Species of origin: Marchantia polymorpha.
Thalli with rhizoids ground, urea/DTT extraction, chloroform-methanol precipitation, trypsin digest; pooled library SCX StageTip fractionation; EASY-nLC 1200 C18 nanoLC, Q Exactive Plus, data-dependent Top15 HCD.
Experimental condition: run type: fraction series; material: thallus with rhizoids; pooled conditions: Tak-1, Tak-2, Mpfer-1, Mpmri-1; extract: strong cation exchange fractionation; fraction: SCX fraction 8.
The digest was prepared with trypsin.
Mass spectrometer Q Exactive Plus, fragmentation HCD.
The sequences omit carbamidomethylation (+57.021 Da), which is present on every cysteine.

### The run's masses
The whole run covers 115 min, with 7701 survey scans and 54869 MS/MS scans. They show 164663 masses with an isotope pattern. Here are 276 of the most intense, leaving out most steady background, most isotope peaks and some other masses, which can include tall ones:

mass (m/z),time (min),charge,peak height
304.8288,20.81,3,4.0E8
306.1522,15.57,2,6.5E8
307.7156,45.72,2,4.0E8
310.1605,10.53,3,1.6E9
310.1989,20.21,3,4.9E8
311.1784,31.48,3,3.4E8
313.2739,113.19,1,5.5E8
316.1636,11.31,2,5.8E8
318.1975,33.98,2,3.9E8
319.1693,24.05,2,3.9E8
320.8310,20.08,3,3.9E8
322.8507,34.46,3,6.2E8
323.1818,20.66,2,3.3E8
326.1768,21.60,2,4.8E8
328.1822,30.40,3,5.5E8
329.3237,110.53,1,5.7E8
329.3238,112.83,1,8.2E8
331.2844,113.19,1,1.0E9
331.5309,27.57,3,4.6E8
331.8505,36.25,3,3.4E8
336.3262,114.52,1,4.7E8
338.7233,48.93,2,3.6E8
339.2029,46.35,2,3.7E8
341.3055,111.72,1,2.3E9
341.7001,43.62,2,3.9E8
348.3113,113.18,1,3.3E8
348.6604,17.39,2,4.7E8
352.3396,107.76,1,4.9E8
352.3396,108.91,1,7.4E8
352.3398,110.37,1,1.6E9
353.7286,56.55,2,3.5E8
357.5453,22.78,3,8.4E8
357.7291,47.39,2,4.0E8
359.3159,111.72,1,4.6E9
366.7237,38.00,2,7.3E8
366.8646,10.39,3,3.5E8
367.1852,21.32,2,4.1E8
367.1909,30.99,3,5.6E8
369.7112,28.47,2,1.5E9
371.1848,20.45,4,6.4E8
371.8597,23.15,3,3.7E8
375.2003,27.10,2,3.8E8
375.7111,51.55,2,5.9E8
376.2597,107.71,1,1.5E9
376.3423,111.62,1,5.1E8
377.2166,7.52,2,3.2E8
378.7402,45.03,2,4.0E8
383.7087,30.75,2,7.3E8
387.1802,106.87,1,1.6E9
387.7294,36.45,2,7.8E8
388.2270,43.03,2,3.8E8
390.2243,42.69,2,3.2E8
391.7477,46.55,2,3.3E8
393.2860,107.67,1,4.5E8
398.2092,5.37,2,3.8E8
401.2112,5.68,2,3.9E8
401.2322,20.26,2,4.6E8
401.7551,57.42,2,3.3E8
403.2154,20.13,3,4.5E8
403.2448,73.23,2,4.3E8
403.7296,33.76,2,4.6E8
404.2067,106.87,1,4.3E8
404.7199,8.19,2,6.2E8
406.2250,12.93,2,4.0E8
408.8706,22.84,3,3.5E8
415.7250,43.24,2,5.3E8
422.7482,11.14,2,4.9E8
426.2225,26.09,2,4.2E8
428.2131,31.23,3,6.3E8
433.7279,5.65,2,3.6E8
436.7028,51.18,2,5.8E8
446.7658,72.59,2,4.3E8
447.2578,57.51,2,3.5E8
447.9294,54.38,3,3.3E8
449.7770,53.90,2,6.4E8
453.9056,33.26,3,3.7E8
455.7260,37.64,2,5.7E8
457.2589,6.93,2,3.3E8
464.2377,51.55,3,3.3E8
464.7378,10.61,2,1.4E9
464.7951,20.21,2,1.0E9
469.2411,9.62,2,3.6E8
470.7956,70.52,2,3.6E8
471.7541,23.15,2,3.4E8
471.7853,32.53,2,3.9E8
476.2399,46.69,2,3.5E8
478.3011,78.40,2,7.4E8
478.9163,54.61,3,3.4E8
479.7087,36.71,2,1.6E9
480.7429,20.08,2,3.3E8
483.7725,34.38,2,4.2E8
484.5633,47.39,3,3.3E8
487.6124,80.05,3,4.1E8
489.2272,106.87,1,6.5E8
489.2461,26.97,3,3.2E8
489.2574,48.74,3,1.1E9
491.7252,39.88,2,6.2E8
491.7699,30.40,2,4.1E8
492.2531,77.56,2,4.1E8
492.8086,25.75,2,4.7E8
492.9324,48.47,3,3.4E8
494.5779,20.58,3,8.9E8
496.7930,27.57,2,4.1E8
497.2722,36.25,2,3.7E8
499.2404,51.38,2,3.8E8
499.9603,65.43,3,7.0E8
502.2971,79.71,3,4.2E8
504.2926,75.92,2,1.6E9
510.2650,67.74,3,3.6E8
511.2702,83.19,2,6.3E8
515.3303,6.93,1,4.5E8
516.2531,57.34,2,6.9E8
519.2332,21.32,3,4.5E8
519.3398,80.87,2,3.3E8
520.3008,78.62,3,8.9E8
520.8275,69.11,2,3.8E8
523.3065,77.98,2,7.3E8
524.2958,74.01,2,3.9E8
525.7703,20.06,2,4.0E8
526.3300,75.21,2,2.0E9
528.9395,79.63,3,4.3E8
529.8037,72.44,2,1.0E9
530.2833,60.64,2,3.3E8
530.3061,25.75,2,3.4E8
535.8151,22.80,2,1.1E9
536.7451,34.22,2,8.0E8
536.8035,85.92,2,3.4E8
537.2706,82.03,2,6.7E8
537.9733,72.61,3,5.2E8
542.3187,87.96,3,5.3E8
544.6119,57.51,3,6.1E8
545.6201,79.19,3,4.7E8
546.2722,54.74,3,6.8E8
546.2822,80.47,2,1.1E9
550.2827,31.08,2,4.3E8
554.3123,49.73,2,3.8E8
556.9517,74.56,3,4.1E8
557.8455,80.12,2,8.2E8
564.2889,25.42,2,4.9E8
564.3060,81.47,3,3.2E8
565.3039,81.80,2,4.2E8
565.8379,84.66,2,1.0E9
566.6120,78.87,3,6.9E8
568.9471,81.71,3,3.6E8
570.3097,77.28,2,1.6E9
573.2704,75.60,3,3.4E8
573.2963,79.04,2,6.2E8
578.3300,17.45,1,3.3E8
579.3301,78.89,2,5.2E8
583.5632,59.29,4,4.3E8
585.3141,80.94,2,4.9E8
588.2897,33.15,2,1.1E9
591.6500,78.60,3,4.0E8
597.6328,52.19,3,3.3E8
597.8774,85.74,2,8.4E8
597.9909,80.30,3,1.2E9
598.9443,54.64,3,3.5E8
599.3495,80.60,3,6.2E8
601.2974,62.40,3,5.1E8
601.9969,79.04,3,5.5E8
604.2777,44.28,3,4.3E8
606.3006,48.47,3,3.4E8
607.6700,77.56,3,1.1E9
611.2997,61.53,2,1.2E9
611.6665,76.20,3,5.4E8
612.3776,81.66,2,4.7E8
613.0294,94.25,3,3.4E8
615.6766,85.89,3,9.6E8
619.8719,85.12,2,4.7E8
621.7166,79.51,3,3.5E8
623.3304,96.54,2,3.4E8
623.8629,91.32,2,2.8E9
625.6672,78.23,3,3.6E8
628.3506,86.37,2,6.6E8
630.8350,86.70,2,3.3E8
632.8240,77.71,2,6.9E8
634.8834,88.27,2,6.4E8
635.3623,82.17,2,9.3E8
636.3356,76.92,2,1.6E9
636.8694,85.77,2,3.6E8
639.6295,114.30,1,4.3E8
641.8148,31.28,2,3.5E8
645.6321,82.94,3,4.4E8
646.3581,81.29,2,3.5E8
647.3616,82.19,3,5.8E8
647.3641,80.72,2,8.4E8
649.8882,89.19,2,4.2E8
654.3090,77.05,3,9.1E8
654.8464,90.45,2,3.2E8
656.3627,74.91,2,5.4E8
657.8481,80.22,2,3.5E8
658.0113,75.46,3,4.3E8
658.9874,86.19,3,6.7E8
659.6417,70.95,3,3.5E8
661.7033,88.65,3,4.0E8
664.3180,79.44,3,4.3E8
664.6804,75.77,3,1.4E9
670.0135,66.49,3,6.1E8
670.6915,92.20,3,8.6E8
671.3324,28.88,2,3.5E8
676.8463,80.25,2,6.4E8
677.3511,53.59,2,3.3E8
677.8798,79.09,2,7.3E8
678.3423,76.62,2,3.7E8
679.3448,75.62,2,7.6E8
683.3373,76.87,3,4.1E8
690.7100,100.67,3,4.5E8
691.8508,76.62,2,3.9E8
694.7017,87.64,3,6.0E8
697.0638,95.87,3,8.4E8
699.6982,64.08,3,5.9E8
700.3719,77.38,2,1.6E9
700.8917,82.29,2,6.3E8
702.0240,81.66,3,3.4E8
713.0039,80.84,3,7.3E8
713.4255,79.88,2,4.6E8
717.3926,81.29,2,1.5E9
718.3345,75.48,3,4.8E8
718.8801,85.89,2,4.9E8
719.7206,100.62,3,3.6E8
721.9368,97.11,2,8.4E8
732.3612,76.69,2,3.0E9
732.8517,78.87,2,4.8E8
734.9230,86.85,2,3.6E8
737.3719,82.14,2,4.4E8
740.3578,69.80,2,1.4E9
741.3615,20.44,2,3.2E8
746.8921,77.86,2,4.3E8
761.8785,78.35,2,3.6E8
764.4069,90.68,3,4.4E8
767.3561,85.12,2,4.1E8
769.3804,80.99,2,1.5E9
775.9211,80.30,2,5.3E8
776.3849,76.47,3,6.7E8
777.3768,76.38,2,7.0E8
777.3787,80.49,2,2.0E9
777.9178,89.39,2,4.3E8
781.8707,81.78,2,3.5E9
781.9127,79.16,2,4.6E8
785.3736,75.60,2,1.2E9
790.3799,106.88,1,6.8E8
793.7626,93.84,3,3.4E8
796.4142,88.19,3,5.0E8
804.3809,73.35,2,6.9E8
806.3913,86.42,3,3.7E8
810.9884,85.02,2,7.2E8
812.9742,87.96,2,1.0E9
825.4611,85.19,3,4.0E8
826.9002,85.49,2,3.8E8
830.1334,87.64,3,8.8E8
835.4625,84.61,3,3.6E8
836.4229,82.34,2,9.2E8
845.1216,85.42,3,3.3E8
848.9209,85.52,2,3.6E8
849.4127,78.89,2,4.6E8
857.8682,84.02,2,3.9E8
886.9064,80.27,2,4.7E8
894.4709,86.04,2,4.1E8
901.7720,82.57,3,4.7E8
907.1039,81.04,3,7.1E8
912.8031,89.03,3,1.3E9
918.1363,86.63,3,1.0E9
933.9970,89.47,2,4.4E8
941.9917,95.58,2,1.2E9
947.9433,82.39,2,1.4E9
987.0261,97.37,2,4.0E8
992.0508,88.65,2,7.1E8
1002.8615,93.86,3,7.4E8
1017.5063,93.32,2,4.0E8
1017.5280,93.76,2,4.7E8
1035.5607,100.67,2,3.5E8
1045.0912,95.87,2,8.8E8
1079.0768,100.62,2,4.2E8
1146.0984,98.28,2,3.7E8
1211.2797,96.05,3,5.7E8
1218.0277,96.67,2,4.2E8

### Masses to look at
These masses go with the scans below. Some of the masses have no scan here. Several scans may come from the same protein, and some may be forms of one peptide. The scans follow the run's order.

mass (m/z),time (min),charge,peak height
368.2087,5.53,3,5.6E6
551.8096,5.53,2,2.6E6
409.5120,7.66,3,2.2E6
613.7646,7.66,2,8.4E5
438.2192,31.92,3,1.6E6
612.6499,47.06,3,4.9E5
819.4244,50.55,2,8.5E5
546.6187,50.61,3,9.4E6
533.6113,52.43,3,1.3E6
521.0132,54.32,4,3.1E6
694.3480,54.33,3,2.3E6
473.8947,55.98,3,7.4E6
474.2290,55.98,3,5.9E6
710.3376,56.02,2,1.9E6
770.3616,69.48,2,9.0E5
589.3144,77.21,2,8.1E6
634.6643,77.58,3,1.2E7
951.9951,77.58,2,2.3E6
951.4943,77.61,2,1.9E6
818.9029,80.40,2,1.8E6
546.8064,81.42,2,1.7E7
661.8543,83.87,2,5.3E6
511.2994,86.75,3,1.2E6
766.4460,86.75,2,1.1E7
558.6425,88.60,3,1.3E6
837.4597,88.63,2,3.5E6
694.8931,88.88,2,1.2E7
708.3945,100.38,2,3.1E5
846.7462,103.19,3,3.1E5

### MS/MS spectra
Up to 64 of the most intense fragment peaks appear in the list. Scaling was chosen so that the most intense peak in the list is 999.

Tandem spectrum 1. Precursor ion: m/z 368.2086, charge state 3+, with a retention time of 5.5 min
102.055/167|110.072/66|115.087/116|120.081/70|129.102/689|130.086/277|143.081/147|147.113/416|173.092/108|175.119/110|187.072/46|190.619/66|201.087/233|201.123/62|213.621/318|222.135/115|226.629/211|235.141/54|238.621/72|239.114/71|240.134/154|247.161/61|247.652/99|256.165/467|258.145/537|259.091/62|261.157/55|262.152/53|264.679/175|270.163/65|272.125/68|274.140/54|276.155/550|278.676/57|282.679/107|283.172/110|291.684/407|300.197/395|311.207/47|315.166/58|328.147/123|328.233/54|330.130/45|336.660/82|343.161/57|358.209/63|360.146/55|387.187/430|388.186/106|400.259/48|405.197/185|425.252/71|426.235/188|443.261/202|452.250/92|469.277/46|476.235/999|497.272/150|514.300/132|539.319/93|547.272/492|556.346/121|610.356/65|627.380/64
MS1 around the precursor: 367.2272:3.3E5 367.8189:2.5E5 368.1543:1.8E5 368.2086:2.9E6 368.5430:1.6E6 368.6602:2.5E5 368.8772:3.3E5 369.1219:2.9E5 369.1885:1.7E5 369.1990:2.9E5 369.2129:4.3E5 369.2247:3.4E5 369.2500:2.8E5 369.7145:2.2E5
Possible identities: {"KKADLAAEEK": "99%"}
Source protein: SAP domain-containing protein (AXG93_4324s1300, A0A176W175)
Fragment matches: {"immonium E": 102.06, "int. AA-28": 115.09, "b2^2": 129.10, "y1-17": 130.09, "int. AA": 143.08, "y1": 147.11, "int. AE-28": 173.09, "int. AD": 187.07, "int. AE": 201.09, "b4-17^2": 213.62, "b4^2": 222.14, "y4^2": 238.62, "int. LAA": 256.17, "y2-18": 258.15, "int. EE": 259.09, "b5-17^2": 270.16, "int. AAE": 272.13, "y5^2": 274.14, "y2": 276.16, "b5^2": 278.68, "b3-17": 311.21, "int. KAD": 315.17, "b3": 328.23, "int. AEE": 330.13, "y3-18": 387.19, "y3": 405.20, "b4-18": 425.25, "b4-17": 426.24, "b4": 443.26, "y4": 476.24, "b5-17": 539.32, "y5": 547.27, "b5": 556.35, "b6-17": 610.36, "b6": 627.38}

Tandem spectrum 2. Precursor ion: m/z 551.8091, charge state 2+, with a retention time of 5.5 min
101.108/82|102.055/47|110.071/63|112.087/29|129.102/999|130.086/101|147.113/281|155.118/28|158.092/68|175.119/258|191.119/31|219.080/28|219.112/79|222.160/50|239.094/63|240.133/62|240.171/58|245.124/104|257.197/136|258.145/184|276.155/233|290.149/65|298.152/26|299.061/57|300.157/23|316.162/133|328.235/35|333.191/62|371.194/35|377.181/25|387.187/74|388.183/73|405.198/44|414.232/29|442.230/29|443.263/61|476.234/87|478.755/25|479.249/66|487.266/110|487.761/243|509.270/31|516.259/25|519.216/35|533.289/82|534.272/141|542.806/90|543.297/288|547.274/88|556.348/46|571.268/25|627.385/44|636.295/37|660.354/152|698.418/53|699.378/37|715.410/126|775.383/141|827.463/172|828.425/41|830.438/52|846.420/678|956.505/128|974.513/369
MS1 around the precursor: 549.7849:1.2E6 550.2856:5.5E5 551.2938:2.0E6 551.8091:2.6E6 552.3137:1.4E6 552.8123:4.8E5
Same neutral mass as scan 1, at another charge and at about the same time. Recurring here: scan 1's b4, b5, b6, y1, y2, y3, y4 and y5.
Possible identities: {"KKADLAAEEK": "99%"}
Source protein: SAP domain-containing protein (AXG93_4324s1300, A0A176W175)
Fragment matches: {"a1": 101.11, "immonium E": 102.06, "y1-18": 129.10, "y1-17": 130.09, "y1": 147.11, "b2-17": 240.17, "b2": 257.20, "y2-18": 258.15, "y2": 276.16, "int. ADL": 300.16, "b3": 328.24, "int. ADLA": 371.19, "y3-18": 387.19, "y3": 405.20, "b8^2": 414.23, "b4": 443.26, "y4": 476.23, "b9^2": 478.76, "y9-17^2": 479.25, "y9^2": 487.76, "prec-18^2": 542.81, "prec-17^2": 543.30, "y5": 547.27, "b5": 556.35, "b6": 627.39, "y6": 660.35, "b7": 698.42, "y7": 775.38, "b8": 827.46, "y8": 846.42, "b9": 956.51, "y9": 974.51}

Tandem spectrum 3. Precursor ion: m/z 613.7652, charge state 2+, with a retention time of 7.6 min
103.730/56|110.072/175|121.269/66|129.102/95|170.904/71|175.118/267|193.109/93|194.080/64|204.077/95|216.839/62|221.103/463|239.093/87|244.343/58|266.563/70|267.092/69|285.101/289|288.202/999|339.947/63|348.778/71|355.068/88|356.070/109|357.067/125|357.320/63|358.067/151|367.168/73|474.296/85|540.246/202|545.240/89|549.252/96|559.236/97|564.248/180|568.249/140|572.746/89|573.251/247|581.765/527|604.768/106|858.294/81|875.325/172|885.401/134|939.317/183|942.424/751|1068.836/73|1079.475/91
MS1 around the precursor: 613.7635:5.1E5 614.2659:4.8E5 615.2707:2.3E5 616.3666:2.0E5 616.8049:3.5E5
Possible identities: {"M[Oxidation]HGDETHDLR": "99%"}
Source protein: Phosphotransferase (AXG93_3559s1140, A0A176WNM4)
Fragment matches: {"immonium H": 110.07, "y1": 175.12, "b2-64": 221.10, "b2-18": 267.09, "b2": 285.10, "y2": 288.20, "y9^2": 540.25, "prec-64^2": 581.77, "b8-64": 875.33, "y7": 885.40, "b8": 939.32, "y8": 942.42, "y9": 1079.48}

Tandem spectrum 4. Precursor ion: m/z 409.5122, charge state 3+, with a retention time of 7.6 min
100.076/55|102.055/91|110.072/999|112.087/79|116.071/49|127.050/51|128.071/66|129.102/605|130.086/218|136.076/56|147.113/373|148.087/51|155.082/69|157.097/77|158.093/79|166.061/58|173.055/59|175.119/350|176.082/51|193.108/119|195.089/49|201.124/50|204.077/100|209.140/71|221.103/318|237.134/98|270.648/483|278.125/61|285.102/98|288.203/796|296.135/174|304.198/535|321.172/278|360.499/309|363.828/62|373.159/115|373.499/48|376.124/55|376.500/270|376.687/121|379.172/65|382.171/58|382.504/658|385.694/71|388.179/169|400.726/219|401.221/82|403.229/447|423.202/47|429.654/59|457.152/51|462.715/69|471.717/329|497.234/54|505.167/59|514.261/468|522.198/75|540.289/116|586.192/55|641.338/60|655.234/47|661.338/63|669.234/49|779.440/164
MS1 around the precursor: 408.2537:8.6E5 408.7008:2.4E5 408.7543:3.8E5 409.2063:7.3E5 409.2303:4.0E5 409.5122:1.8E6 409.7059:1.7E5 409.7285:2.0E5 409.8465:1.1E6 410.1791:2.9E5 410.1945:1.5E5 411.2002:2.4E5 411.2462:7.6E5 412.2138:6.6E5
Same neutral mass as scan 3, in a different charge state and at about the same time. Recurring here: scan 3's b2, y1 and y2.
Possible identities: {"M[Oxidation]HGDETHDLR": "99%"}
Source protein: Phosphotransferase (AXG93_3559s1140, A0A176WNM4)
Fragment matches: {"immonium E": 102.06, "immonium H": 110.07, "immonium R-17": 112.09, "y1-17": 158.09, "y1": 175.12, "b2-64": 221.10, "y4^2": 270.65, "b3-64": 278.13, "b2": 285.10, "y2": 288.20, "y5^2": 321.17, "y9^3": 360.50, "y6-18^2": 376.69, "y6^2": 385.69, "prec-64^3": 388.18, "y3": 403.23, "b4": 457.15, "y8-18^2": 462.72, "y8^2": 471.72, "b5-64": 522.20, "y4": 540.29, "b5": 586.19, "y5": 641.34, "b6-18": 669.23}

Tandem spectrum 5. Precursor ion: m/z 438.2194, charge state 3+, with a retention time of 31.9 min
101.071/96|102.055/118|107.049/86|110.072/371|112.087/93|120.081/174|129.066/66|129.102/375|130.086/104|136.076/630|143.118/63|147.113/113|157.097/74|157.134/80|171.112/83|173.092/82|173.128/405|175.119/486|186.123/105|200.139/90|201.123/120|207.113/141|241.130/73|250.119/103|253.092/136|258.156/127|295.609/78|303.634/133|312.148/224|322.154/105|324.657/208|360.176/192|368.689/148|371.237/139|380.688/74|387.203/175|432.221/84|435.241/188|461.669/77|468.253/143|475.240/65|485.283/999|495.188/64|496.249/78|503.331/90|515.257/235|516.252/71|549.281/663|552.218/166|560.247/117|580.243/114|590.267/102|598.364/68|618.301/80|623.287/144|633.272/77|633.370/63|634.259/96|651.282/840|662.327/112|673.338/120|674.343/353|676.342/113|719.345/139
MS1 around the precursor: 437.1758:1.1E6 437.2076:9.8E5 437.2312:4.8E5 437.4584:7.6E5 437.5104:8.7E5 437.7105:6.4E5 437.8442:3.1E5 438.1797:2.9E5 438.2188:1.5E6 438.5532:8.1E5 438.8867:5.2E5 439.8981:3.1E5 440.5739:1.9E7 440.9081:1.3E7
Possible identities: {"VGDHGNAINIM[Oxidation]R": "99%"}
Source protein: SAP domain-containing protein (AXG93_4324s1300, A0A176W175)
Fragment matches: {"immonium H": 110.07, "immonium R-17": 112.09, "a2": 129.10, "b2": 157.10, "y1": 175.12, "y2-64": 258.16, "y2": 322.15, "y3-64": 371.24, "y3": 435.24, "y4-64": 485.28, "b10^2": 496.25, "y4": 549.28, "b6": 580.24, "y5-64": 598.36, "a7": 623.29, "b7-18": 633.27, "b7-17": 634.26, "b7": 651.28}

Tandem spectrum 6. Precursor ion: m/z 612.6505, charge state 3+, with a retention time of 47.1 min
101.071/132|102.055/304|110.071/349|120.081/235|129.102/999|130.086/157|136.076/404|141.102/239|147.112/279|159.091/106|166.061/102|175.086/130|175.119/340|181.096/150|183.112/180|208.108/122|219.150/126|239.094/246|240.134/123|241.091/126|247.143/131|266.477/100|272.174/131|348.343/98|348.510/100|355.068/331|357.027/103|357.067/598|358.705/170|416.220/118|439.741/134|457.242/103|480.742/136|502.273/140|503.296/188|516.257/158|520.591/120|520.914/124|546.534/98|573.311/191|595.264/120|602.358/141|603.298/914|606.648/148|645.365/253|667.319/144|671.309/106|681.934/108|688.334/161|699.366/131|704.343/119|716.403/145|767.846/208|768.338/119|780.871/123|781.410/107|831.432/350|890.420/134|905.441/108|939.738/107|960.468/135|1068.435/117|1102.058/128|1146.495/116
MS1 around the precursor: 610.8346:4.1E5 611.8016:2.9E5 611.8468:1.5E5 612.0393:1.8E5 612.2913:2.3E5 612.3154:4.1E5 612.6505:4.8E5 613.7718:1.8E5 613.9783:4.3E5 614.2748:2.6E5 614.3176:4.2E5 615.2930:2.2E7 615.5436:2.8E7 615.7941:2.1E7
Possible identities: {"KQFVVSDAEDADNLRK selected as M+1": "99%"}
Source protein: GTD-binding domain-containing protein (Mp_6g15460, A0AAF6BSC3)
Fragment matches: {"immonium Q": 101.07, "immonium E": 102.06, "b2-18^2": 120.08, "y1-18": 129.10, "y1-17": 130.09, "y1": 147.11, "b2-17": 240.13, "y6^2": 358.71, "y7^2": 416.22, "y8^2": 480.74, "b4": 503.30, "y9^2": 516.26, "b5": 602.36, "y5": 645.37, "y6": 716.40, "y7": 831.43, "y8": 960.47}

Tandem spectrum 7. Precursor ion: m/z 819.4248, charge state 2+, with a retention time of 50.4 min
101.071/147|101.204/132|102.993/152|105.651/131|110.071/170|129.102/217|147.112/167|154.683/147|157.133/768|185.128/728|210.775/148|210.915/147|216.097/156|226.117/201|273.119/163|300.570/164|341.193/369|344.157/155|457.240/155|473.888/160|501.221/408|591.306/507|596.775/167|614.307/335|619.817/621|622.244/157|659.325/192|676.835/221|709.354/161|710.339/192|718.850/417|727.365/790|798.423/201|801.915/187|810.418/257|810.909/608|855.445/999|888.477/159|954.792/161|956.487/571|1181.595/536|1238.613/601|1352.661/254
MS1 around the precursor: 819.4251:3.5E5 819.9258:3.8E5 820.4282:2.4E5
Possible identities: {"AITNGPQTGALLCGHK": "99%"}
Source protein: FAD-binding FR-type domain-containing protein (AXG93_3271s1280, A0A176VQE3)
Fragment matches: {"immonium Q": 101.07, "immonium H": 110.07, "y1-18": 129.10, "y1": 147.11, "a2": 157.13, "b2": 185.13, "int. TN": 216.10, "int. PQ": 226.12, "int. TNG": 273.12, "y3": 341.19, "b5": 457.24, "y4": 501.22, "y11^2": 591.31, "y5": 614.31, "y12^2": 619.82, "y13^2": 676.84, "y14-17^2": 718.85, "y14^2": 727.37, "y7": 798.42, "prec-18^2": 810.42, "prec-17^2": 810.91, "y8": 855.45, "y9": 956.49, "y11": 1181.60, "y12": 1238.61, "y13": 1352.66}

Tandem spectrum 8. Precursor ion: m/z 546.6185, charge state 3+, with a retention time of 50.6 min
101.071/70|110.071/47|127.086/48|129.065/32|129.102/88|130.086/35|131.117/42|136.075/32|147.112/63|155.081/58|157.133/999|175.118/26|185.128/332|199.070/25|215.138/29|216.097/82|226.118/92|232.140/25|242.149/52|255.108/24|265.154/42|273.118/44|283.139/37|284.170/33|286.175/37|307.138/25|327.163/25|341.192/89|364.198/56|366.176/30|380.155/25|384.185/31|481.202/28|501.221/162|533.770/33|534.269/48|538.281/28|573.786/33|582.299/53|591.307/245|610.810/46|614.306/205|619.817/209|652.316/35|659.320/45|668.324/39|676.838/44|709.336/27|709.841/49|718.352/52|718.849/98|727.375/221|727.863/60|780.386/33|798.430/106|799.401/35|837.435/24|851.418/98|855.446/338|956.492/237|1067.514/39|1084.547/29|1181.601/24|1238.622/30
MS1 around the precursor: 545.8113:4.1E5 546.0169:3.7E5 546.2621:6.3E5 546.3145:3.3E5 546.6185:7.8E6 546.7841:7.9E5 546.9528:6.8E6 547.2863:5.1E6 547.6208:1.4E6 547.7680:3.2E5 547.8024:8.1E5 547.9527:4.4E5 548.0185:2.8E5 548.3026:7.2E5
Same neutral mass as scan 7, at another charge and at about the same time. Recurring here: scan 7's y7, y8, y9, y11, y11^2, y12, y12^2 and y13^2.
Possible identities: {"AITNGPQTGALLCGHK": "99%"}
Source protein: FAD-binding FR-type domain-containing protein (AXG93_3271s1280, A0A176VQE3)
Fragment matches: {"immonium Q": 101.07, "immonium H": 110.07, "int. GP-28": 127.09, "int. GA": 129.07, "y1-18": 129.10, "y1-17": 130.09, "y1": 147.11, "int. GP": 155.08, "a2": 157.13, "b2": 185.13, "int. IT": 215.14, "int. TN": 216.10, "int. PQ": 226.12, "int. GAL": 242.15, "int. TNG-18": 255.11, "int. TNG": 273.12, "int. GPQ": 283.14, "y2": 284.17, "b3": 286.18, "int. PQT": 327.16, "y3": 341.19, "y6^2": 364.20, "int. GPQT": 384.19, "y4": 501.22, "y10-18^2": 533.77, "y10-17^2": 534.27, "y11-18^2": 582.30, "y11^2": 591.31, "y12-18^2": 610.81, "y5": 614.31, "y12^2": 619.82, "y13-17^2": 668.32, "y13^2": 676.84, "y14-18^2": 718.35, "y14-17^2": 718.85, "y7": 798.43, "y8": 855.45, "y9": 956.49, "y10": 1084.55, "y11": 1181.60, "y12": 1238.62}

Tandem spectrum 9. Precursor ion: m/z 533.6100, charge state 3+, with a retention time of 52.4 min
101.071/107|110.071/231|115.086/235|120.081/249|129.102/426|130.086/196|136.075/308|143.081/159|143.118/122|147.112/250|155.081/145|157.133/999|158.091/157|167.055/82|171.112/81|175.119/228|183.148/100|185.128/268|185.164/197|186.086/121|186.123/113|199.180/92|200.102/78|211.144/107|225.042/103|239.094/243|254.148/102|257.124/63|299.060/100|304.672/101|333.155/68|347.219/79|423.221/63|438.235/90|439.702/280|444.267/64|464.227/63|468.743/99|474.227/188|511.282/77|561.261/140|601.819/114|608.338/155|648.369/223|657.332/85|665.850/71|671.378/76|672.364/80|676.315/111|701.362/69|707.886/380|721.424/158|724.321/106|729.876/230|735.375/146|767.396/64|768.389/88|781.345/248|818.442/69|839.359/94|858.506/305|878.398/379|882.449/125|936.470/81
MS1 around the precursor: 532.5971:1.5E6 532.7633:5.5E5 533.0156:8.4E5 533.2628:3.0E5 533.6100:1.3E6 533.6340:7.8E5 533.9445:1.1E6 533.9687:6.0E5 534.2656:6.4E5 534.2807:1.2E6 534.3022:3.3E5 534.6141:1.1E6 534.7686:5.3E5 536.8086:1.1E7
Possible identities: {"LGKPDPLPGYSPSDR": "99%"}
Source protein: GTD-binding domain-containing protein (Mp_6g15460, A0AAF6BSC3)
Fragment matches: {"immonium Y": 136.08, "a2": 143.12, "y1-17": 158.09, "b2": 171.11, "y1": 175.12, "b6^2": 304.67, "int. PDPL": 423.22, "int. KPDP": 438.24, "y8^2": 439.70, "y4": 474.23, "b5": 511.28, "y5": 561.26, "b6": 608.34, "b7": 721.42, "y6": 724.32, "y7": 781.35, "y8": 878.40}

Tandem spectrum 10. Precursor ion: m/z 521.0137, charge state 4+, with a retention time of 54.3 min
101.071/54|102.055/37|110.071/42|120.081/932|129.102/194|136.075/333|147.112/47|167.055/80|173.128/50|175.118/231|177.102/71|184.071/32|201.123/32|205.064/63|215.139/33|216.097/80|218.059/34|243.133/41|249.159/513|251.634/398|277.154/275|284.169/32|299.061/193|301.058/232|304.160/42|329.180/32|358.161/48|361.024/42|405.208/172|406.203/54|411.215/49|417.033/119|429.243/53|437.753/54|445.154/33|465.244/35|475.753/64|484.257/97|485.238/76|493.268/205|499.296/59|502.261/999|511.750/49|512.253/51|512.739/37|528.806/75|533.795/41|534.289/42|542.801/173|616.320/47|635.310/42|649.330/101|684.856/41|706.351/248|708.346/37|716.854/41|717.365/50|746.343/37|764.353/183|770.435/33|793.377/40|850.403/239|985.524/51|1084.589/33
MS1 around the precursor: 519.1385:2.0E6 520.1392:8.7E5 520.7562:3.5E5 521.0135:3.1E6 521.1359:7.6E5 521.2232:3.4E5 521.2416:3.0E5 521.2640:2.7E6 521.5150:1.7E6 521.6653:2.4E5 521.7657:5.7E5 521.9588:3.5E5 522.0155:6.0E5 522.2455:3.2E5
Possible identities: {"KGDKVELSQVM[Oxidation]GSGFPTER": "99%"}
Source protein: FAD-binding FR-type domain-containing protein (AXG93_3271s1280, A0A176VQE3)
Fragment matches: {"immonium Q": 101.07, "immonium E": 102.06, "immonium F": 120.08, "int. LS-28": 173.13, "y1": 175.12, "int. LS": 201.12, "int. M[Oxidation]G": 205.06, "int. EL-28": 215.14, "int. SQ": 216.10, "int. EL": 243.13, "y4^2": 251.63, "y2": 304.16, "b6^2": 329.18, "y3": 405.21, "b11^3": 411.22, "b4": 429.24, "y4-18": 484.26, "y4-17": 485.24, "b9^2": 493.27, "y4": 502.26, "b10-18^2": 533.80, "b10-17^2": 534.29, "b10^2": 542.80, "b11^2": 616.32, "y5": 649.33, "y6": 706.35, "b14-17^2": 708.35, "b14^2": 716.85, "b7": 770.44, "y7": 793.38, "y8": 850.40, "b9": 985.52, "b10": 1084.59}

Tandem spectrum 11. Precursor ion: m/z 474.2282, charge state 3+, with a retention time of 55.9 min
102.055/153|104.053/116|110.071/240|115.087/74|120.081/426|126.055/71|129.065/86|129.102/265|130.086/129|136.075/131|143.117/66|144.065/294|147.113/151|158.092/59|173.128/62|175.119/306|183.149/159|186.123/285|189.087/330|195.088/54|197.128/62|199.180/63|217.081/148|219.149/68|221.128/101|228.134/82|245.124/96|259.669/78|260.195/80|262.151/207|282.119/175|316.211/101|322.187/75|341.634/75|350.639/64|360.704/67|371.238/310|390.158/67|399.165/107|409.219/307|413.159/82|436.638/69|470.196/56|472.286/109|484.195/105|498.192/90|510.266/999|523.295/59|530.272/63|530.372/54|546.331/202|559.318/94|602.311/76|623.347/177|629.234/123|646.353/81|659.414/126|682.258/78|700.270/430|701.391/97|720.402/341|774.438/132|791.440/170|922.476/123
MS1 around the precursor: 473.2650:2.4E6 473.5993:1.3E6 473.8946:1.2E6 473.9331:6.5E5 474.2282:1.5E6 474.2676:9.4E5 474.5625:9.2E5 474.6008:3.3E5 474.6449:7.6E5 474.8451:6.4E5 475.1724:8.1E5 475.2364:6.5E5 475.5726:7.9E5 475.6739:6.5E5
Possible identities: {"DTSGHMAPITFSR selected as M+1": "99%"}
Source protein: Enoyl reductase (ER) domain-containing protein (AXG93_4877s1070, A0A176WE60)
Fragment matches: {"immonium M": 104.05, "immonium H": 110.07, "immonium F": 120.08, "y1-17": 158.09, "y1": 175.12, "a2": 189.09, "int. GH": 195.09, "b2": 217.08, "y2-17": 245.12, "y2": 262.15, "int. SGH": 282.12, "b7-18^2": 341.63, "b7^2": 350.64, "y6^2": 360.70, "b8-18^2": 390.16, "b8^2": 399.17, "y3": 409.22, "int. SGHM": 413.16, "a5": 470.20, "b5": 498.19, "y4": 510.27, "y9^2": 530.27, "y5": 623.35, "b6": 629.23, "b7-18": 682.26, "b7": 700.27, "y6": 720.40, "y7": 791.44, "y8": 922.48}

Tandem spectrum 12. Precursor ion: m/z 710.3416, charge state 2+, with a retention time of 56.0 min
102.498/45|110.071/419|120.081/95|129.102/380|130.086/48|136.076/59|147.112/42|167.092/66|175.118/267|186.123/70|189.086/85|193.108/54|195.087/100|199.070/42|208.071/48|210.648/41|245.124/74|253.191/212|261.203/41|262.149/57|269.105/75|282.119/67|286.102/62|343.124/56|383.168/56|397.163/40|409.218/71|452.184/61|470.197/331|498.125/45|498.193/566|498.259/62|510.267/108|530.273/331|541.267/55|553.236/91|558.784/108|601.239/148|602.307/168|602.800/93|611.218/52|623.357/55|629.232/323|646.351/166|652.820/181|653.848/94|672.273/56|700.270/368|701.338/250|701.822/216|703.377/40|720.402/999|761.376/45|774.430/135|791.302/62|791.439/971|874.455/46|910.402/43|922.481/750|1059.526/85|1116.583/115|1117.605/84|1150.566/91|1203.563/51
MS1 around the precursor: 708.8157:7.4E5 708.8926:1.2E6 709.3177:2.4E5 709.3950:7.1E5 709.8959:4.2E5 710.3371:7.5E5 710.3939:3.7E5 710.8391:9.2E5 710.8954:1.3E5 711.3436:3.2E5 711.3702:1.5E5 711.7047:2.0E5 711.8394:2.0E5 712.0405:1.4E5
Possible identities: {"DTSGHMAPITFSR": "99%"}
Source protein: Enoyl reductase (ER) domain-containing protein (AXG93_4877s1070, A0A176WE60)
Fragment matches: {"immonium H": 110.07, "immonium F": 120.08, "int. GH-28": 167.09, "y1": 175.12, "a2": 189.09, "int. GH": 195.09, "b2-18": 199.07, "y2-17": 245.12, "y2": 262.15, "int. HM": 269.11, "int. SGH": 282.12, "b3-18": 286.10, "b4-18": 343.12, "int. TSGH": 383.17, "int. GHMA": 397.16, "y3": 409.22, "a5": 470.20, "b5": 498.19, "y4": 510.27, "y9^2": 530.27, "y10^2": 558.78, "a6": 601.24, "y11^2": 602.31, "b6-18": 611.22, "y5": 623.36, "b6": 629.23, "y12^2": 652.82, "a7": 672.27, "b7": 700.27, "prec-18^2": 701.34, "prec-17^2": 701.82, "y6-17": 703.38, "y6": 720.40, "y7": 791.44, "b9": 910.40, "y8": 922.48, "y9": 1059.53}

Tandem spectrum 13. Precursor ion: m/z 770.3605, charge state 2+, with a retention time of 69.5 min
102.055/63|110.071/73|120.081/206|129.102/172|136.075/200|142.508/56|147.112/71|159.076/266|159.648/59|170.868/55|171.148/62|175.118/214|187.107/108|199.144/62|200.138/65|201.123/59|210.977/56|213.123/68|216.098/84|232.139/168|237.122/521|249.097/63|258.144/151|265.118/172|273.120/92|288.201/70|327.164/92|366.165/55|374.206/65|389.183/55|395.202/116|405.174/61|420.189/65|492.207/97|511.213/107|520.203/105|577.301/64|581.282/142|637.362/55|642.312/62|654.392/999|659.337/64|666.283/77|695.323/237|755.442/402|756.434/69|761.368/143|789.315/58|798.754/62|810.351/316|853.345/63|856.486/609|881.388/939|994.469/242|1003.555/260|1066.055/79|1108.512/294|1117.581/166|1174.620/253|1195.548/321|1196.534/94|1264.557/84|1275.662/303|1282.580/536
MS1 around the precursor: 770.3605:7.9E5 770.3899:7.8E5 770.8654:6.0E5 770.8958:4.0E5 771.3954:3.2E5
Possible identities: {"TGVSSNIADNWYGR": "99%"}
Source protein: SMP-30/Gluconolactonase/LRE-like region domain-containing protein (AXG93_392s1060, A0A176WQ80)
Fragment matches: {"immonium Y": 136.08, "b2": 159.08, "y1": 175.12, "int. VS": 187.11, "y2": 232.14, "b3": 258.14, "b4-18": 327.16, "y3": 395.20, "y4": 581.28, "b7-17": 642.31, "b7": 659.34, "y5": 695.32, "y6": 810.35, "y7": 881.39, "y8": 994.47, "y9": 1108.51, "y10": 1195.55, "y11-18": 1264.56, "y11": 1282.58}
Probably co-isolated: TYTGNFTTPPTALR [z=2] - b2 265.12, y2 288.20, b3 366.17, y6 654.39, y7 755.44, y8 856.49, y9 1003.56, y11 1174.62, y12 1275.66

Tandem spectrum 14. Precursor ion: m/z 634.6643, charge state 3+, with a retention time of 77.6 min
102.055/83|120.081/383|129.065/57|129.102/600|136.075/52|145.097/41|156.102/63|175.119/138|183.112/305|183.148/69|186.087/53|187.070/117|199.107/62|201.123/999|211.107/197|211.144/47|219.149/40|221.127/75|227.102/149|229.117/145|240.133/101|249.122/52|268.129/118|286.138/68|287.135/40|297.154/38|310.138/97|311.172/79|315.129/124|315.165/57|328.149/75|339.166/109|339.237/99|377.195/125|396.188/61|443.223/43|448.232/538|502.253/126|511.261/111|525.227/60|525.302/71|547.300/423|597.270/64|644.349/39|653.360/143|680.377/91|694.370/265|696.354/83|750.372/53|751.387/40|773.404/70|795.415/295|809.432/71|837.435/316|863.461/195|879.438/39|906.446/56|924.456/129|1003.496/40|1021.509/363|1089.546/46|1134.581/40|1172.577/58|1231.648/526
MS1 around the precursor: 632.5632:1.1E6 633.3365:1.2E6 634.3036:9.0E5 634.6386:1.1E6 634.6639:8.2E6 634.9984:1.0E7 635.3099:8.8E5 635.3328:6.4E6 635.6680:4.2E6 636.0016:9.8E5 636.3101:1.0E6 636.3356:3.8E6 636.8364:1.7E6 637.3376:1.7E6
Possible identities: {"EVGAGEKPLPETFVAMAR": "99%"}
Source protein: SAP domain-containing protein (AXG93_4324s1300, A0A176W175)
Fragment matches: {"a1": 102.06, "immonium F": 120.08, "int. GA": 129.07, "y1": 175.12, "int. PL-28": 183.15, "int. GAG": 186.09, "int. GE": 187.07, "int. PE-28": 199.11, "a2": 201.12, "b2-18": 211.11, "int. PL": 211.14, "int. TF-28": 221.13, "int. PE": 227.10, "b2": 229.12, "int. TF": 249.12, "b3-18": 268.13, "b3": 286.14, "int. GEK-18": 297.15, "int. PET-18": 310.14, "int. GAGE": 315.13, "int. GEK": 315.17, "int. PET": 328.15, "b4-18": 339.17, "int. KPL": 339.24, "y3": 377.20, "b5-18": 396.19, "y4": 448.23, "y9-18^2": 502.25, "y9^2": 511.26, "b6-18": 525.23, "y5": 547.30, "y12^2": 680.38, "y6": 694.37, "b8-18": 750.37, "y14^2": 773.40, "y7": 795.42, "y16^2": 837.44, "b9-18": 863.46, "y8-18": 906.45, "y8": 924.46, "y9-18": 1003.50, "y9": 1021.51, "b11-18": 1089.55, "y10": 1134.58, "y11": 1231.65}

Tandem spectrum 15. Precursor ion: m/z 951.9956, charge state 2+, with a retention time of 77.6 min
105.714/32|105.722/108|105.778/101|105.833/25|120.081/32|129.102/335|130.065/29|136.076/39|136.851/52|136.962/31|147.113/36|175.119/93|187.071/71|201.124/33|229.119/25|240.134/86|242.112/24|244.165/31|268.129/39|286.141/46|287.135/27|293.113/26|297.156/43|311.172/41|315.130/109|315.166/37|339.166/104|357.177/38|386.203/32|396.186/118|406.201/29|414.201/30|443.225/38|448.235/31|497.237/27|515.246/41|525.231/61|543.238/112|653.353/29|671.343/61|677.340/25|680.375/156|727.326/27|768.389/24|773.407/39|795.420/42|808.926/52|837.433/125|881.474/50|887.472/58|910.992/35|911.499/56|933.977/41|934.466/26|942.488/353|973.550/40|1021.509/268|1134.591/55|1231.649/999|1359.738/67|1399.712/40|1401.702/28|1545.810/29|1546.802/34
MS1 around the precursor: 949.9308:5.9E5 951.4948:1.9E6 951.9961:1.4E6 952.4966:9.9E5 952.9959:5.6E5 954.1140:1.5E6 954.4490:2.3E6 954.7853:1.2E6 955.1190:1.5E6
Possible identities: {"EVGAGEKPLPETFVAMAR selected as M+1": "99%"}
Source protein: SAP domain-containing protein (AXG93_4324s1300, A0A176W175)
Fragment matches: {"immonium F": 120.08, "y1": 175.12, "int. GE": 187.07, "a2": 201.12, "b2": 229.12, "b3-18": 268.13, "b3": 286.14, "int. GEK-18": 297.16, "int. GAGE": 315.13, "int. GEK": 315.17, "b4-18": 339.17, "b4": 357.18, "a5": 386.20, "b5-18": 396.19, "b5": 414.20, "y4": 448.24, "a6": 515.25, "b6-18": 525.23, "b6": 543.24, "b7": 671.34, "y6-17": 677.34, "y12^2": 680.38, "b8": 768.39, "y14^2": 773.41, "y7": 795.42, "y15^2": 808.93, "y16^2": 837.43, "b9": 881.47, "prec-18^2": 942.49, "y9": 1021.51, "y10": 1134.59, "y11": 1231.65, "y12": 1359.74, "y14": 1545.81, "y14 isotope": 1546.80}

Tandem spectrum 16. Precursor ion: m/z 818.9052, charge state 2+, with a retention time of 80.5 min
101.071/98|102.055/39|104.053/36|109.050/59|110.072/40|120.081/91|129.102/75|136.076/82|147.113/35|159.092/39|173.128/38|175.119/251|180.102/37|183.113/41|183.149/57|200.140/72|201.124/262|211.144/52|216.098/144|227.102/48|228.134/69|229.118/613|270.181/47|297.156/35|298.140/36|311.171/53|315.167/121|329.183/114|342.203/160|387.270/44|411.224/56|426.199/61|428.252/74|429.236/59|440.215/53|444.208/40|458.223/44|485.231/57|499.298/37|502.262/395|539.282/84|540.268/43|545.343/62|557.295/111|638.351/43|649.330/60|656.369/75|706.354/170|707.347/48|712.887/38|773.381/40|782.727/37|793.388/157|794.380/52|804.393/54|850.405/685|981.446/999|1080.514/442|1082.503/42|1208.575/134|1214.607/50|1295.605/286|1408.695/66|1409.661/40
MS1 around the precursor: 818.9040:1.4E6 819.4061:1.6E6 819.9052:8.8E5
Compared with scan 10, this peptide measures about 444.23 Da lighter. The peaks in common include scan 10's y1, y4, y5, y6, y7 and y8.
Possible identities: {"VELSQVMGSGFPTER": "99%"}
Source protein: FAD-binding FR-type domain-containing protein (AXG93_3271s1280, A0A176VQE3)
Fragment matches: {"immonium Q": 101.07, "immonium E": 102.06, "immonium M": 104.05, "immonium F": 120.08, "y1": 175.12, "int. QV-28": 200.14, "a2": 201.12, "int. SQ": 216.10, "int. QV": 228.13, "b2": 229.12, "int. SQV-18": 297.16, "int. LSQ-18": 311.17, "int. SQV": 315.17, "int. LSQ": 329.18, "b3": 342.20, "b4-18": 411.22, "int. LSQV": 428.25, "b4": 429.24, "int. ELSQ": 458.22, "y4-17": 485.23, "y4": 502.26, "b5-18": 539.28, "b5-17": 540.27, "b5": 557.30, "b6-18": 638.35, "y5": 649.33, "y6": 706.35, "y7": 793.39, "y8": 850.41, "y9": 981.45, "y10": 1080.51, "y11": 1208.58, "y12": 1295.61, "y13": 1408.70}

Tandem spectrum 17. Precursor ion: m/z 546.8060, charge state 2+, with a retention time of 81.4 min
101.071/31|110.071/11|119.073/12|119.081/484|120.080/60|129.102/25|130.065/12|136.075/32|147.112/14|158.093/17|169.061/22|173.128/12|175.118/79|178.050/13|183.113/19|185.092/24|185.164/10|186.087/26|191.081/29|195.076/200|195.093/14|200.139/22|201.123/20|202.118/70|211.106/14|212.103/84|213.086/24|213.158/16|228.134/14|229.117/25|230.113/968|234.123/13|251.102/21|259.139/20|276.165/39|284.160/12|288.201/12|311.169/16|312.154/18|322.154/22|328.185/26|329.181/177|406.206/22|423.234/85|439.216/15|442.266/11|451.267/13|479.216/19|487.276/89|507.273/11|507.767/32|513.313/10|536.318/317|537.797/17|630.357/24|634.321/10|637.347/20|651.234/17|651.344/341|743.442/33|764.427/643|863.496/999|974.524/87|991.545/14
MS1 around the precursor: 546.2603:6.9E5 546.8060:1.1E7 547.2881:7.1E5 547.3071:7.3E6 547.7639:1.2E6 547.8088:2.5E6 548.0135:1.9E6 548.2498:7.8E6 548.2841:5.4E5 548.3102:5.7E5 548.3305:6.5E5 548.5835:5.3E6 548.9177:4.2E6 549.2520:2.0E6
Possible identities: {"TQVLDLFTR": "99%"}
Source protein: SAP domain-containing protein (AXG93_4324s1300, A0A176W175)
Fragment matches: {"immonium Q": 101.07, "immonium F": 120.08, "y1-17": 158.09, "y1": 175.12, "int. VL-28": 185.16, "int. QV-28": 200.14, "int. LD-28": 201.12, "a2": 202.12, "b2-18": 212.10, "b2-17": 213.09, "int. VL": 213.16, "int. QV": 228.13, "int. LD": 229.12, "b2": 230.11, "y2-17": 259.14, "y2": 276.17, "b3-18": 311.17, "b3-17": 312.15, "int. VLD": 328.19, "b3": 329.18, "y3-17": 406.21, "y3": 423.23, "b4": 442.27, "y8-18^2": 487.28, "y4": 536.32, "prec-18^2": 537.80, "y5-17": 634.32, "y5": 651.34, "y6": 764.43, "y7": 863.50, "y8-17": 974.52, "y8": 991.55}

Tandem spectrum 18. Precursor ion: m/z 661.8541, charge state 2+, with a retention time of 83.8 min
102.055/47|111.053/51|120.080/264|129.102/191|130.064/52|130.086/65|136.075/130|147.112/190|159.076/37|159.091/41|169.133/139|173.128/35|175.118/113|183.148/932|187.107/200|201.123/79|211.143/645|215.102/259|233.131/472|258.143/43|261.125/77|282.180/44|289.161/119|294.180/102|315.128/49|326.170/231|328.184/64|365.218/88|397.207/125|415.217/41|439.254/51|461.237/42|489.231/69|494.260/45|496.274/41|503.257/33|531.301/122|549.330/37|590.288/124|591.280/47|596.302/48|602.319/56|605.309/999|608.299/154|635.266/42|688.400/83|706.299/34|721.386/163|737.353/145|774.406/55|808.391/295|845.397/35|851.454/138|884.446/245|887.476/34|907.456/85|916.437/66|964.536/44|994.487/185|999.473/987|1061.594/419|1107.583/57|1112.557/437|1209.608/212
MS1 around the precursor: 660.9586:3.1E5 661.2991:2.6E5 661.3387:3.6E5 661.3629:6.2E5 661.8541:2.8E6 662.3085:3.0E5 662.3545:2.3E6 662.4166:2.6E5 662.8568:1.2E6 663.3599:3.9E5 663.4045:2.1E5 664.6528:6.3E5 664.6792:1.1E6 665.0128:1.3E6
Possible identities: {"IPIDYINEAFK": "99%"}
Source protein: Enoyl reductase (ER) domain-containing protein (AXG93_4877s1070, A0A176WE60)
Fragment matches: {"immonium E": 102.06, "immonium F": 120.08, "y1-18": 129.10, "y1-17": 130.09, "immonium Y": 136.08, "y1": 147.11, "a2": 183.15, "b2": 211.14, "y2": 294.18, "int. NEA": 315.13, "int. PID": 326.17, "y3": 365.22, "b4": 439.25, "int. PIDY": 489.23, "y4": 494.26, "y5-18": 590.29, "y5-17": 591.28, "y10-18^2": 596.30, "b5": 602.32, "y10^2": 605.31, "y5": 608.30, "y6": 721.39, "y7": 884.45, "y8": 999.47, "y9": 1112.56, "y10": 1209.61}

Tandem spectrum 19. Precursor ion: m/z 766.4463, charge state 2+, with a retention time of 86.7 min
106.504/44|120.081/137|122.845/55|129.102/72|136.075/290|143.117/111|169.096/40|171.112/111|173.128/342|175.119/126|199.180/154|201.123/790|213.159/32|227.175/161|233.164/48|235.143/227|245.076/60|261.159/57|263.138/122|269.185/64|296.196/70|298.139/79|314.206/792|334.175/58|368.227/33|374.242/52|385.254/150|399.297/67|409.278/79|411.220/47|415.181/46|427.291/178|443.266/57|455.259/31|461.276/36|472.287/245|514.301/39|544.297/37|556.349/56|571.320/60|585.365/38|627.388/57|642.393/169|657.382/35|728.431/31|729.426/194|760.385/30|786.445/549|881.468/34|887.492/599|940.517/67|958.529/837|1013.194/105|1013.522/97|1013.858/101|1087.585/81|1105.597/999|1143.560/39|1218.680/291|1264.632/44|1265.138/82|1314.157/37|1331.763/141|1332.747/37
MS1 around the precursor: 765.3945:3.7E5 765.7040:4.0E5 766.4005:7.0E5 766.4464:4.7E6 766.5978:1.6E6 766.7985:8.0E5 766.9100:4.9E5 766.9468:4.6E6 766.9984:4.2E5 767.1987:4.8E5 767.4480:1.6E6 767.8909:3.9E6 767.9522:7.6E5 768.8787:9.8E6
Possible identities: {"TVLLFATGSGISPIR": "99%"}
Source protein: FAD-binding FR-type domain-containing protein (AXG93_3271s1280, A0A176VQE3)
Fragment matches: {"immonium F": 120.08, "int. GI-28": 143.12, "int. GI": 171.11, "a2": 173.13, "y1": 175.12, "int. LL-28": 199.18, "b2": 201.12, "int. VL": 213.16, "int. LL": 227.18, "int. LF-28": 233.16, "int. LF": 261.16, "b3-18": 296.20, "b3": 314.21, "y3-17": 368.23, "int. LLF": 374.24, "y3": 385.25, "a4": 399.30, "b4-18": 409.28, "b4": 427.29, "y4-17": 455.26, "y4": 472.29, "y11-18^2": 544.30, "b5-18": 556.35, "y5": 585.37, "b6-18": 627.39, "y6": 642.39, "y13-18^2": 657.38, "b7-18": 728.43, "y7": 729.43, "y8": 786.45, "y9": 887.49, "y10-18": 940.52, "y10": 958.53, "y11-18": 1087.59, "y11": 1105.60, "y12": 1218.68, "y13": 1331.76}

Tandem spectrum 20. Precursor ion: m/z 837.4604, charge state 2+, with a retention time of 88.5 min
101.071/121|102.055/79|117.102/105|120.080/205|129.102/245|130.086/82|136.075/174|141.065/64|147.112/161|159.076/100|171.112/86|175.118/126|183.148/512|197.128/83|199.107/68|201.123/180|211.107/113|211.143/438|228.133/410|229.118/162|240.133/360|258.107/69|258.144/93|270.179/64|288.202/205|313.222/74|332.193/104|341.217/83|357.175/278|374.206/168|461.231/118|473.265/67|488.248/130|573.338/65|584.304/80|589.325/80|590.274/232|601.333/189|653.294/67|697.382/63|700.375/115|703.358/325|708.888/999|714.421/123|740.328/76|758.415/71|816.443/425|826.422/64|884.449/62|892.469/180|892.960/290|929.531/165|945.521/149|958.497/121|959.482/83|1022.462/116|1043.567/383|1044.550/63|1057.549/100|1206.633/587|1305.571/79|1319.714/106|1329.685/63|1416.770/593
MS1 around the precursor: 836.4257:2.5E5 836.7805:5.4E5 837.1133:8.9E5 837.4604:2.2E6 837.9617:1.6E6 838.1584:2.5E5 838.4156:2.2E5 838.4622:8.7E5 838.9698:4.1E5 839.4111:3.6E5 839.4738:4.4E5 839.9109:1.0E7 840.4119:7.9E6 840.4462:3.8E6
Possible identities: {"GTVPLYNLLIEENAK": "99%"}
Source protein: SAP domain-containing protein (AXG93_4324s1300, A0A176W175)
Fragment matches: {"immonium E": 102.06, "y1-18": 129.10, "y1-17": 130.09, "immonium Y": 136.08, "b2-18": 141.07, "y1": 147.11, "b2": 159.08, "int. PL-28": 183.15, "int. VP": 197.13, "y2-17": 201.12, "int. PL": 211.14, "int. NL": 228.13, "b3-18": 240.13, "b3": 258.14, "y3": 332.19, "int. NLL": 341.22, "int. PLY": 374.21, "y4": 461.23, "int. PLYN": 488.25, "y5": 590.27, "int. PLYNL": 601.33, "y12-17^2": 700.38, "y6": 703.36, "y12^2": 708.89, "y13^2": 758.42, "y7": 816.44, "y8": 929.53, "y9": 1043.57, "y10": 1206.63, "y11": 1319.71, "y12": 1416.77}

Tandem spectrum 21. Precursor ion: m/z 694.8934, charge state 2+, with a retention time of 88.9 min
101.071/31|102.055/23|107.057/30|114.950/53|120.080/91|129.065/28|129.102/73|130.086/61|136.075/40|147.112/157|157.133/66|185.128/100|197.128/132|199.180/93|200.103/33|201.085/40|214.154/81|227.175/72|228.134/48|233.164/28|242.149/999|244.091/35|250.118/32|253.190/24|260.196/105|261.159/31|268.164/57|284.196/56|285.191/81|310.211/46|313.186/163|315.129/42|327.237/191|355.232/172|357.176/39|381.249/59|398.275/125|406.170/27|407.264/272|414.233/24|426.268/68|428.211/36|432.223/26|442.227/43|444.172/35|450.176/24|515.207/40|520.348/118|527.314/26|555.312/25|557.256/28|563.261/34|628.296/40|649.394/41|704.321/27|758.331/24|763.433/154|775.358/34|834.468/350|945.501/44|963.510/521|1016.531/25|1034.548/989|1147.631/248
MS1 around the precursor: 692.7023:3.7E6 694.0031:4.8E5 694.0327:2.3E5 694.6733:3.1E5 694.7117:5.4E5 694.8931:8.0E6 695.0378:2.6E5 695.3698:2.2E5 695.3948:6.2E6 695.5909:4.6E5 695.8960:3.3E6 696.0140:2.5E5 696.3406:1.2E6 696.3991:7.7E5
Possible identities: {"AGLLAEANEIFLK": "99%"}
Source protein: SAP domain-containing protein (AXG93_4324s1300, A0A176W175)
Fragment matches: {"a2": 101.07, "immonium E": 102.06, "immonium F": 120.08, "b2": 129.07, "y1-18": 129.10, "y1-17": 130.09, "y1": 147.11, "int. LA-28": 157.13, "int. LA": 185.13, "int. LL-28": 199.18, "int. AE": 201.09, "a3": 214.15, "int. LL": 227.18, "int. IF-28": 233.16, "b3": 242.15, "int. NE": 244.09, "y2": 260.20, "int. IF": 261.16, "int. GLL": 284.20, "int. EAN": 315.13, "a4": 327.24, "b4": 355.23, "int. NEI": 357.18, "a5": 398.28, "y3": 407.26, "b5": 426.27, "int. ANEI": 428.21, "int. EANE": 444.17, "y4": 520.35, "a6": 527.31, "b6": 555.31, "y5": 649.39, "y6": 763.43, "y7": 834.47, "y8-18": 945.50, "y8": 963.51, "y9-18": 1016.53, "y9": 1034.55, "y10": 1147.63}

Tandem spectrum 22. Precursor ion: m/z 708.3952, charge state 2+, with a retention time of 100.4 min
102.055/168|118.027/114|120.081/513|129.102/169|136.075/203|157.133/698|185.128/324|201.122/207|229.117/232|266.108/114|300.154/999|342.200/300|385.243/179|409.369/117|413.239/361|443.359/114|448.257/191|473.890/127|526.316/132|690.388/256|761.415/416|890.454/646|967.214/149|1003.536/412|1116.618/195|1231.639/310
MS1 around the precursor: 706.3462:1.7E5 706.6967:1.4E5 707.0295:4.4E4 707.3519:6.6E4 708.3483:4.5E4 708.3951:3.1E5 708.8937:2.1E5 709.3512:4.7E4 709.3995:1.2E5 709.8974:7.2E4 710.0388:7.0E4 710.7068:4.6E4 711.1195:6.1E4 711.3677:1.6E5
Possible identities: {"ALDLLEALEAMVK": "99%"}
Source protein: SAP domain-containing protein (AXG93_4324s1300, A0A176W175)
Fragment matches: {"immonium E": 102.06, "y1-18": 129.10, "a2": 157.13, "b2": 185.13, "int. LD-28": 201.12, "int. LD": 229.12, "b3": 300.15, "int. LDL": 342.20, "a4": 385.24, "b4": 413.24, "y4": 448.26, "b5": 526.32, "y6": 690.39, "y7": 761.42, "y8": 890.45, "y9": 1003.54, "y10": 1116.62, "y11": 1231.64}

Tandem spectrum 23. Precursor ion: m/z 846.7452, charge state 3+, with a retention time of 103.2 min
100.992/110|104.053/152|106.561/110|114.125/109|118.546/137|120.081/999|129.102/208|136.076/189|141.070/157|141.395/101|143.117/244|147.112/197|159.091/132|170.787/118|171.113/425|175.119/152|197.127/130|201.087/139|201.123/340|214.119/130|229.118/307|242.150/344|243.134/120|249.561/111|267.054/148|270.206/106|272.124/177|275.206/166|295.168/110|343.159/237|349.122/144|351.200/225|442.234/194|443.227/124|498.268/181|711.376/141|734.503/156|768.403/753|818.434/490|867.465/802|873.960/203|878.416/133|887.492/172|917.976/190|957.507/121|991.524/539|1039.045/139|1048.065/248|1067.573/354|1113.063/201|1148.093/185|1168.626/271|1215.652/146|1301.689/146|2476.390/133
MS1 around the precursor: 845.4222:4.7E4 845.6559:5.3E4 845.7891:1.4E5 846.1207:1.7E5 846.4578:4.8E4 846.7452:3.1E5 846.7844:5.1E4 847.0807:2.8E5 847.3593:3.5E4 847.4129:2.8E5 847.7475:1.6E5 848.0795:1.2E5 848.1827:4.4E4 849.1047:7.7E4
Possible identities: unknown

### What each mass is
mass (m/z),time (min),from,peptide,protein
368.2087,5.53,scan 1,KKADLAAEEK,SAP domain-containing protein (A0A176W175)
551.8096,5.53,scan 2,KKADLAAEEK,SAP domain-containing protein (A0A176W175)
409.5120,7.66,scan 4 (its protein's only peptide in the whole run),M[Oxidation]HGDETHDLR,Phosphotransferase (A0A176WNM4) (rests on one peptide)
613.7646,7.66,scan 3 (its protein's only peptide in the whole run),M[Oxidation]HGDETHDLR,Phosphotransferase (A0A176WNM4) (rests on one peptide)
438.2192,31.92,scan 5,VGDHGNAINIM[Oxidation]R,SAP domain-containing protein (A0A176W175)
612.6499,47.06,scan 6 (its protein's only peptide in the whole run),KQFVVSDAEDADNLRK selected as M+1,GTD-binding domain-containing protein (A0AAF6BSC3) (rests on one peptide)
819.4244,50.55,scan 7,AITNGPQTGALLCGHK,FAD-binding FR-type domain-containing protein (A0A176VQE3)
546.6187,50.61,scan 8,AITNGPQTGALLCGHK,FAD-binding FR-type domain-containing protein (A0A176VQE3)
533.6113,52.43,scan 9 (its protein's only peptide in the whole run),LGKPDPLPGYSPSDR,GTD-binding domain-containing protein (A0AAF6BSC3) (rests on one peptide)
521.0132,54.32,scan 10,KGDKVELSQVM[Oxidation]GSGFPTER,FAD-binding FR-type domain-containing protein (A0A176VQE3)
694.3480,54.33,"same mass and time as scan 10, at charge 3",KGDKVELSQVM[Oxidation]GSGFPTER,FAD-binding FR-type domain-containing protein (A0A176VQE3)
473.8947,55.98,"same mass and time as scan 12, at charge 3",DTSGHMAPITFSR,Enoyl reductase (ER) domain-containing protein (A0A176WE60)
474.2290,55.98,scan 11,DTSGHMAPITFSR selected as M+1,Enoyl reductase (ER) domain-containing protein (A0A176WE60)
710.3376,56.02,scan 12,DTSGHMAPITFSR,Enoyl reductase (ER) domain-containing protein (A0A176WE60)
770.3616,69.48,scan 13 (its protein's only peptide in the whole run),TGVSSNIADNWYGR,SMP-30/Gluconolactonase/LRE-like region domain-containing protein (A0A176WQ80) (rests on one peptide)
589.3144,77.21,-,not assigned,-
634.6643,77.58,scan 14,EVGAGEKPLPETFVAMAR,SAP domain-containing protein (A0A176W175)
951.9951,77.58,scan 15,EVGAGEKPLPETFVAMAR selected as M+1,SAP domain-containing protein (A0A176W175)
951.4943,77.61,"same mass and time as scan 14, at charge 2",EVGAGEKPLPETFVAMAR,SAP domain-containing protein (A0A176W175)
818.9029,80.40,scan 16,VELSQVMGSGFPTER,FAD-binding FR-type domain-containing protein (A0A176VQE3)
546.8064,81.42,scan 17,TQVLDLFTR,SAP domain-containing protein (A0A176W175)
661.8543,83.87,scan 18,IPIDYINEAFK,Enoyl reductase (ER) domain-containing protein (A0A176WE60)
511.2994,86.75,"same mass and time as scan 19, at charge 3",TVLLFATGSGISPIR,FAD-binding FR-type domain-containing protein (A0A176VQE3)
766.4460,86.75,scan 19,TVLLFATGSGISPIR,FAD-binding FR-type domain-containing protein (A0A176VQE3)
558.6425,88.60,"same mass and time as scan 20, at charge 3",GTVPLYNLLIEENAK,SAP domain-containing protein (A0A176W175)
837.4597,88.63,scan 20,GTVPLYNLLIEENAK,SAP domain-containing protein (A0A176W175)
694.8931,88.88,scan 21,AGLLAEANEIFLK,SAP domain-containing protein (A0A176W175)
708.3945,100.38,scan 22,ALDLLEALEAMVK,SAP domain-containing protein (A0A176W175)
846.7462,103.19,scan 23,not assigned,-

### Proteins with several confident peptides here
- Scans 1, 2, 5, 14, 15, 17, 20, 21 and 22: 7 peptides of SAP domain-containing protein (AXG93_4324s1300, A0A176W175). These scans cover residues 245-253, 326-343, 382-394, 402-428, 575-587 and 882-891 of its 1168 residues.
- Scans 6 and 9: 2 peptides of GTD-binding domain-containing protein (Mp_6g15460, A0AAF6BSC3). These scans cover residues 319-334 and 1003-1017 of its 1255 residues.
- Scans 7, 8, 10, 16 and 19: 4 peptides of FAD-binding FR-type domain-containing protein (AXG93_3271s1280, A0A176VQE3). These scans cover residues 183-201, 210-224 and 294-309 of its 333 residues.
- Scans 11, 12 and 18: 2 peptides of Enoyl reductase (ER) domain-containing protein (AXG93_4877s1070, A0A176WE60). These scans cover residues 14-26 and 323-333 of its 356 residues.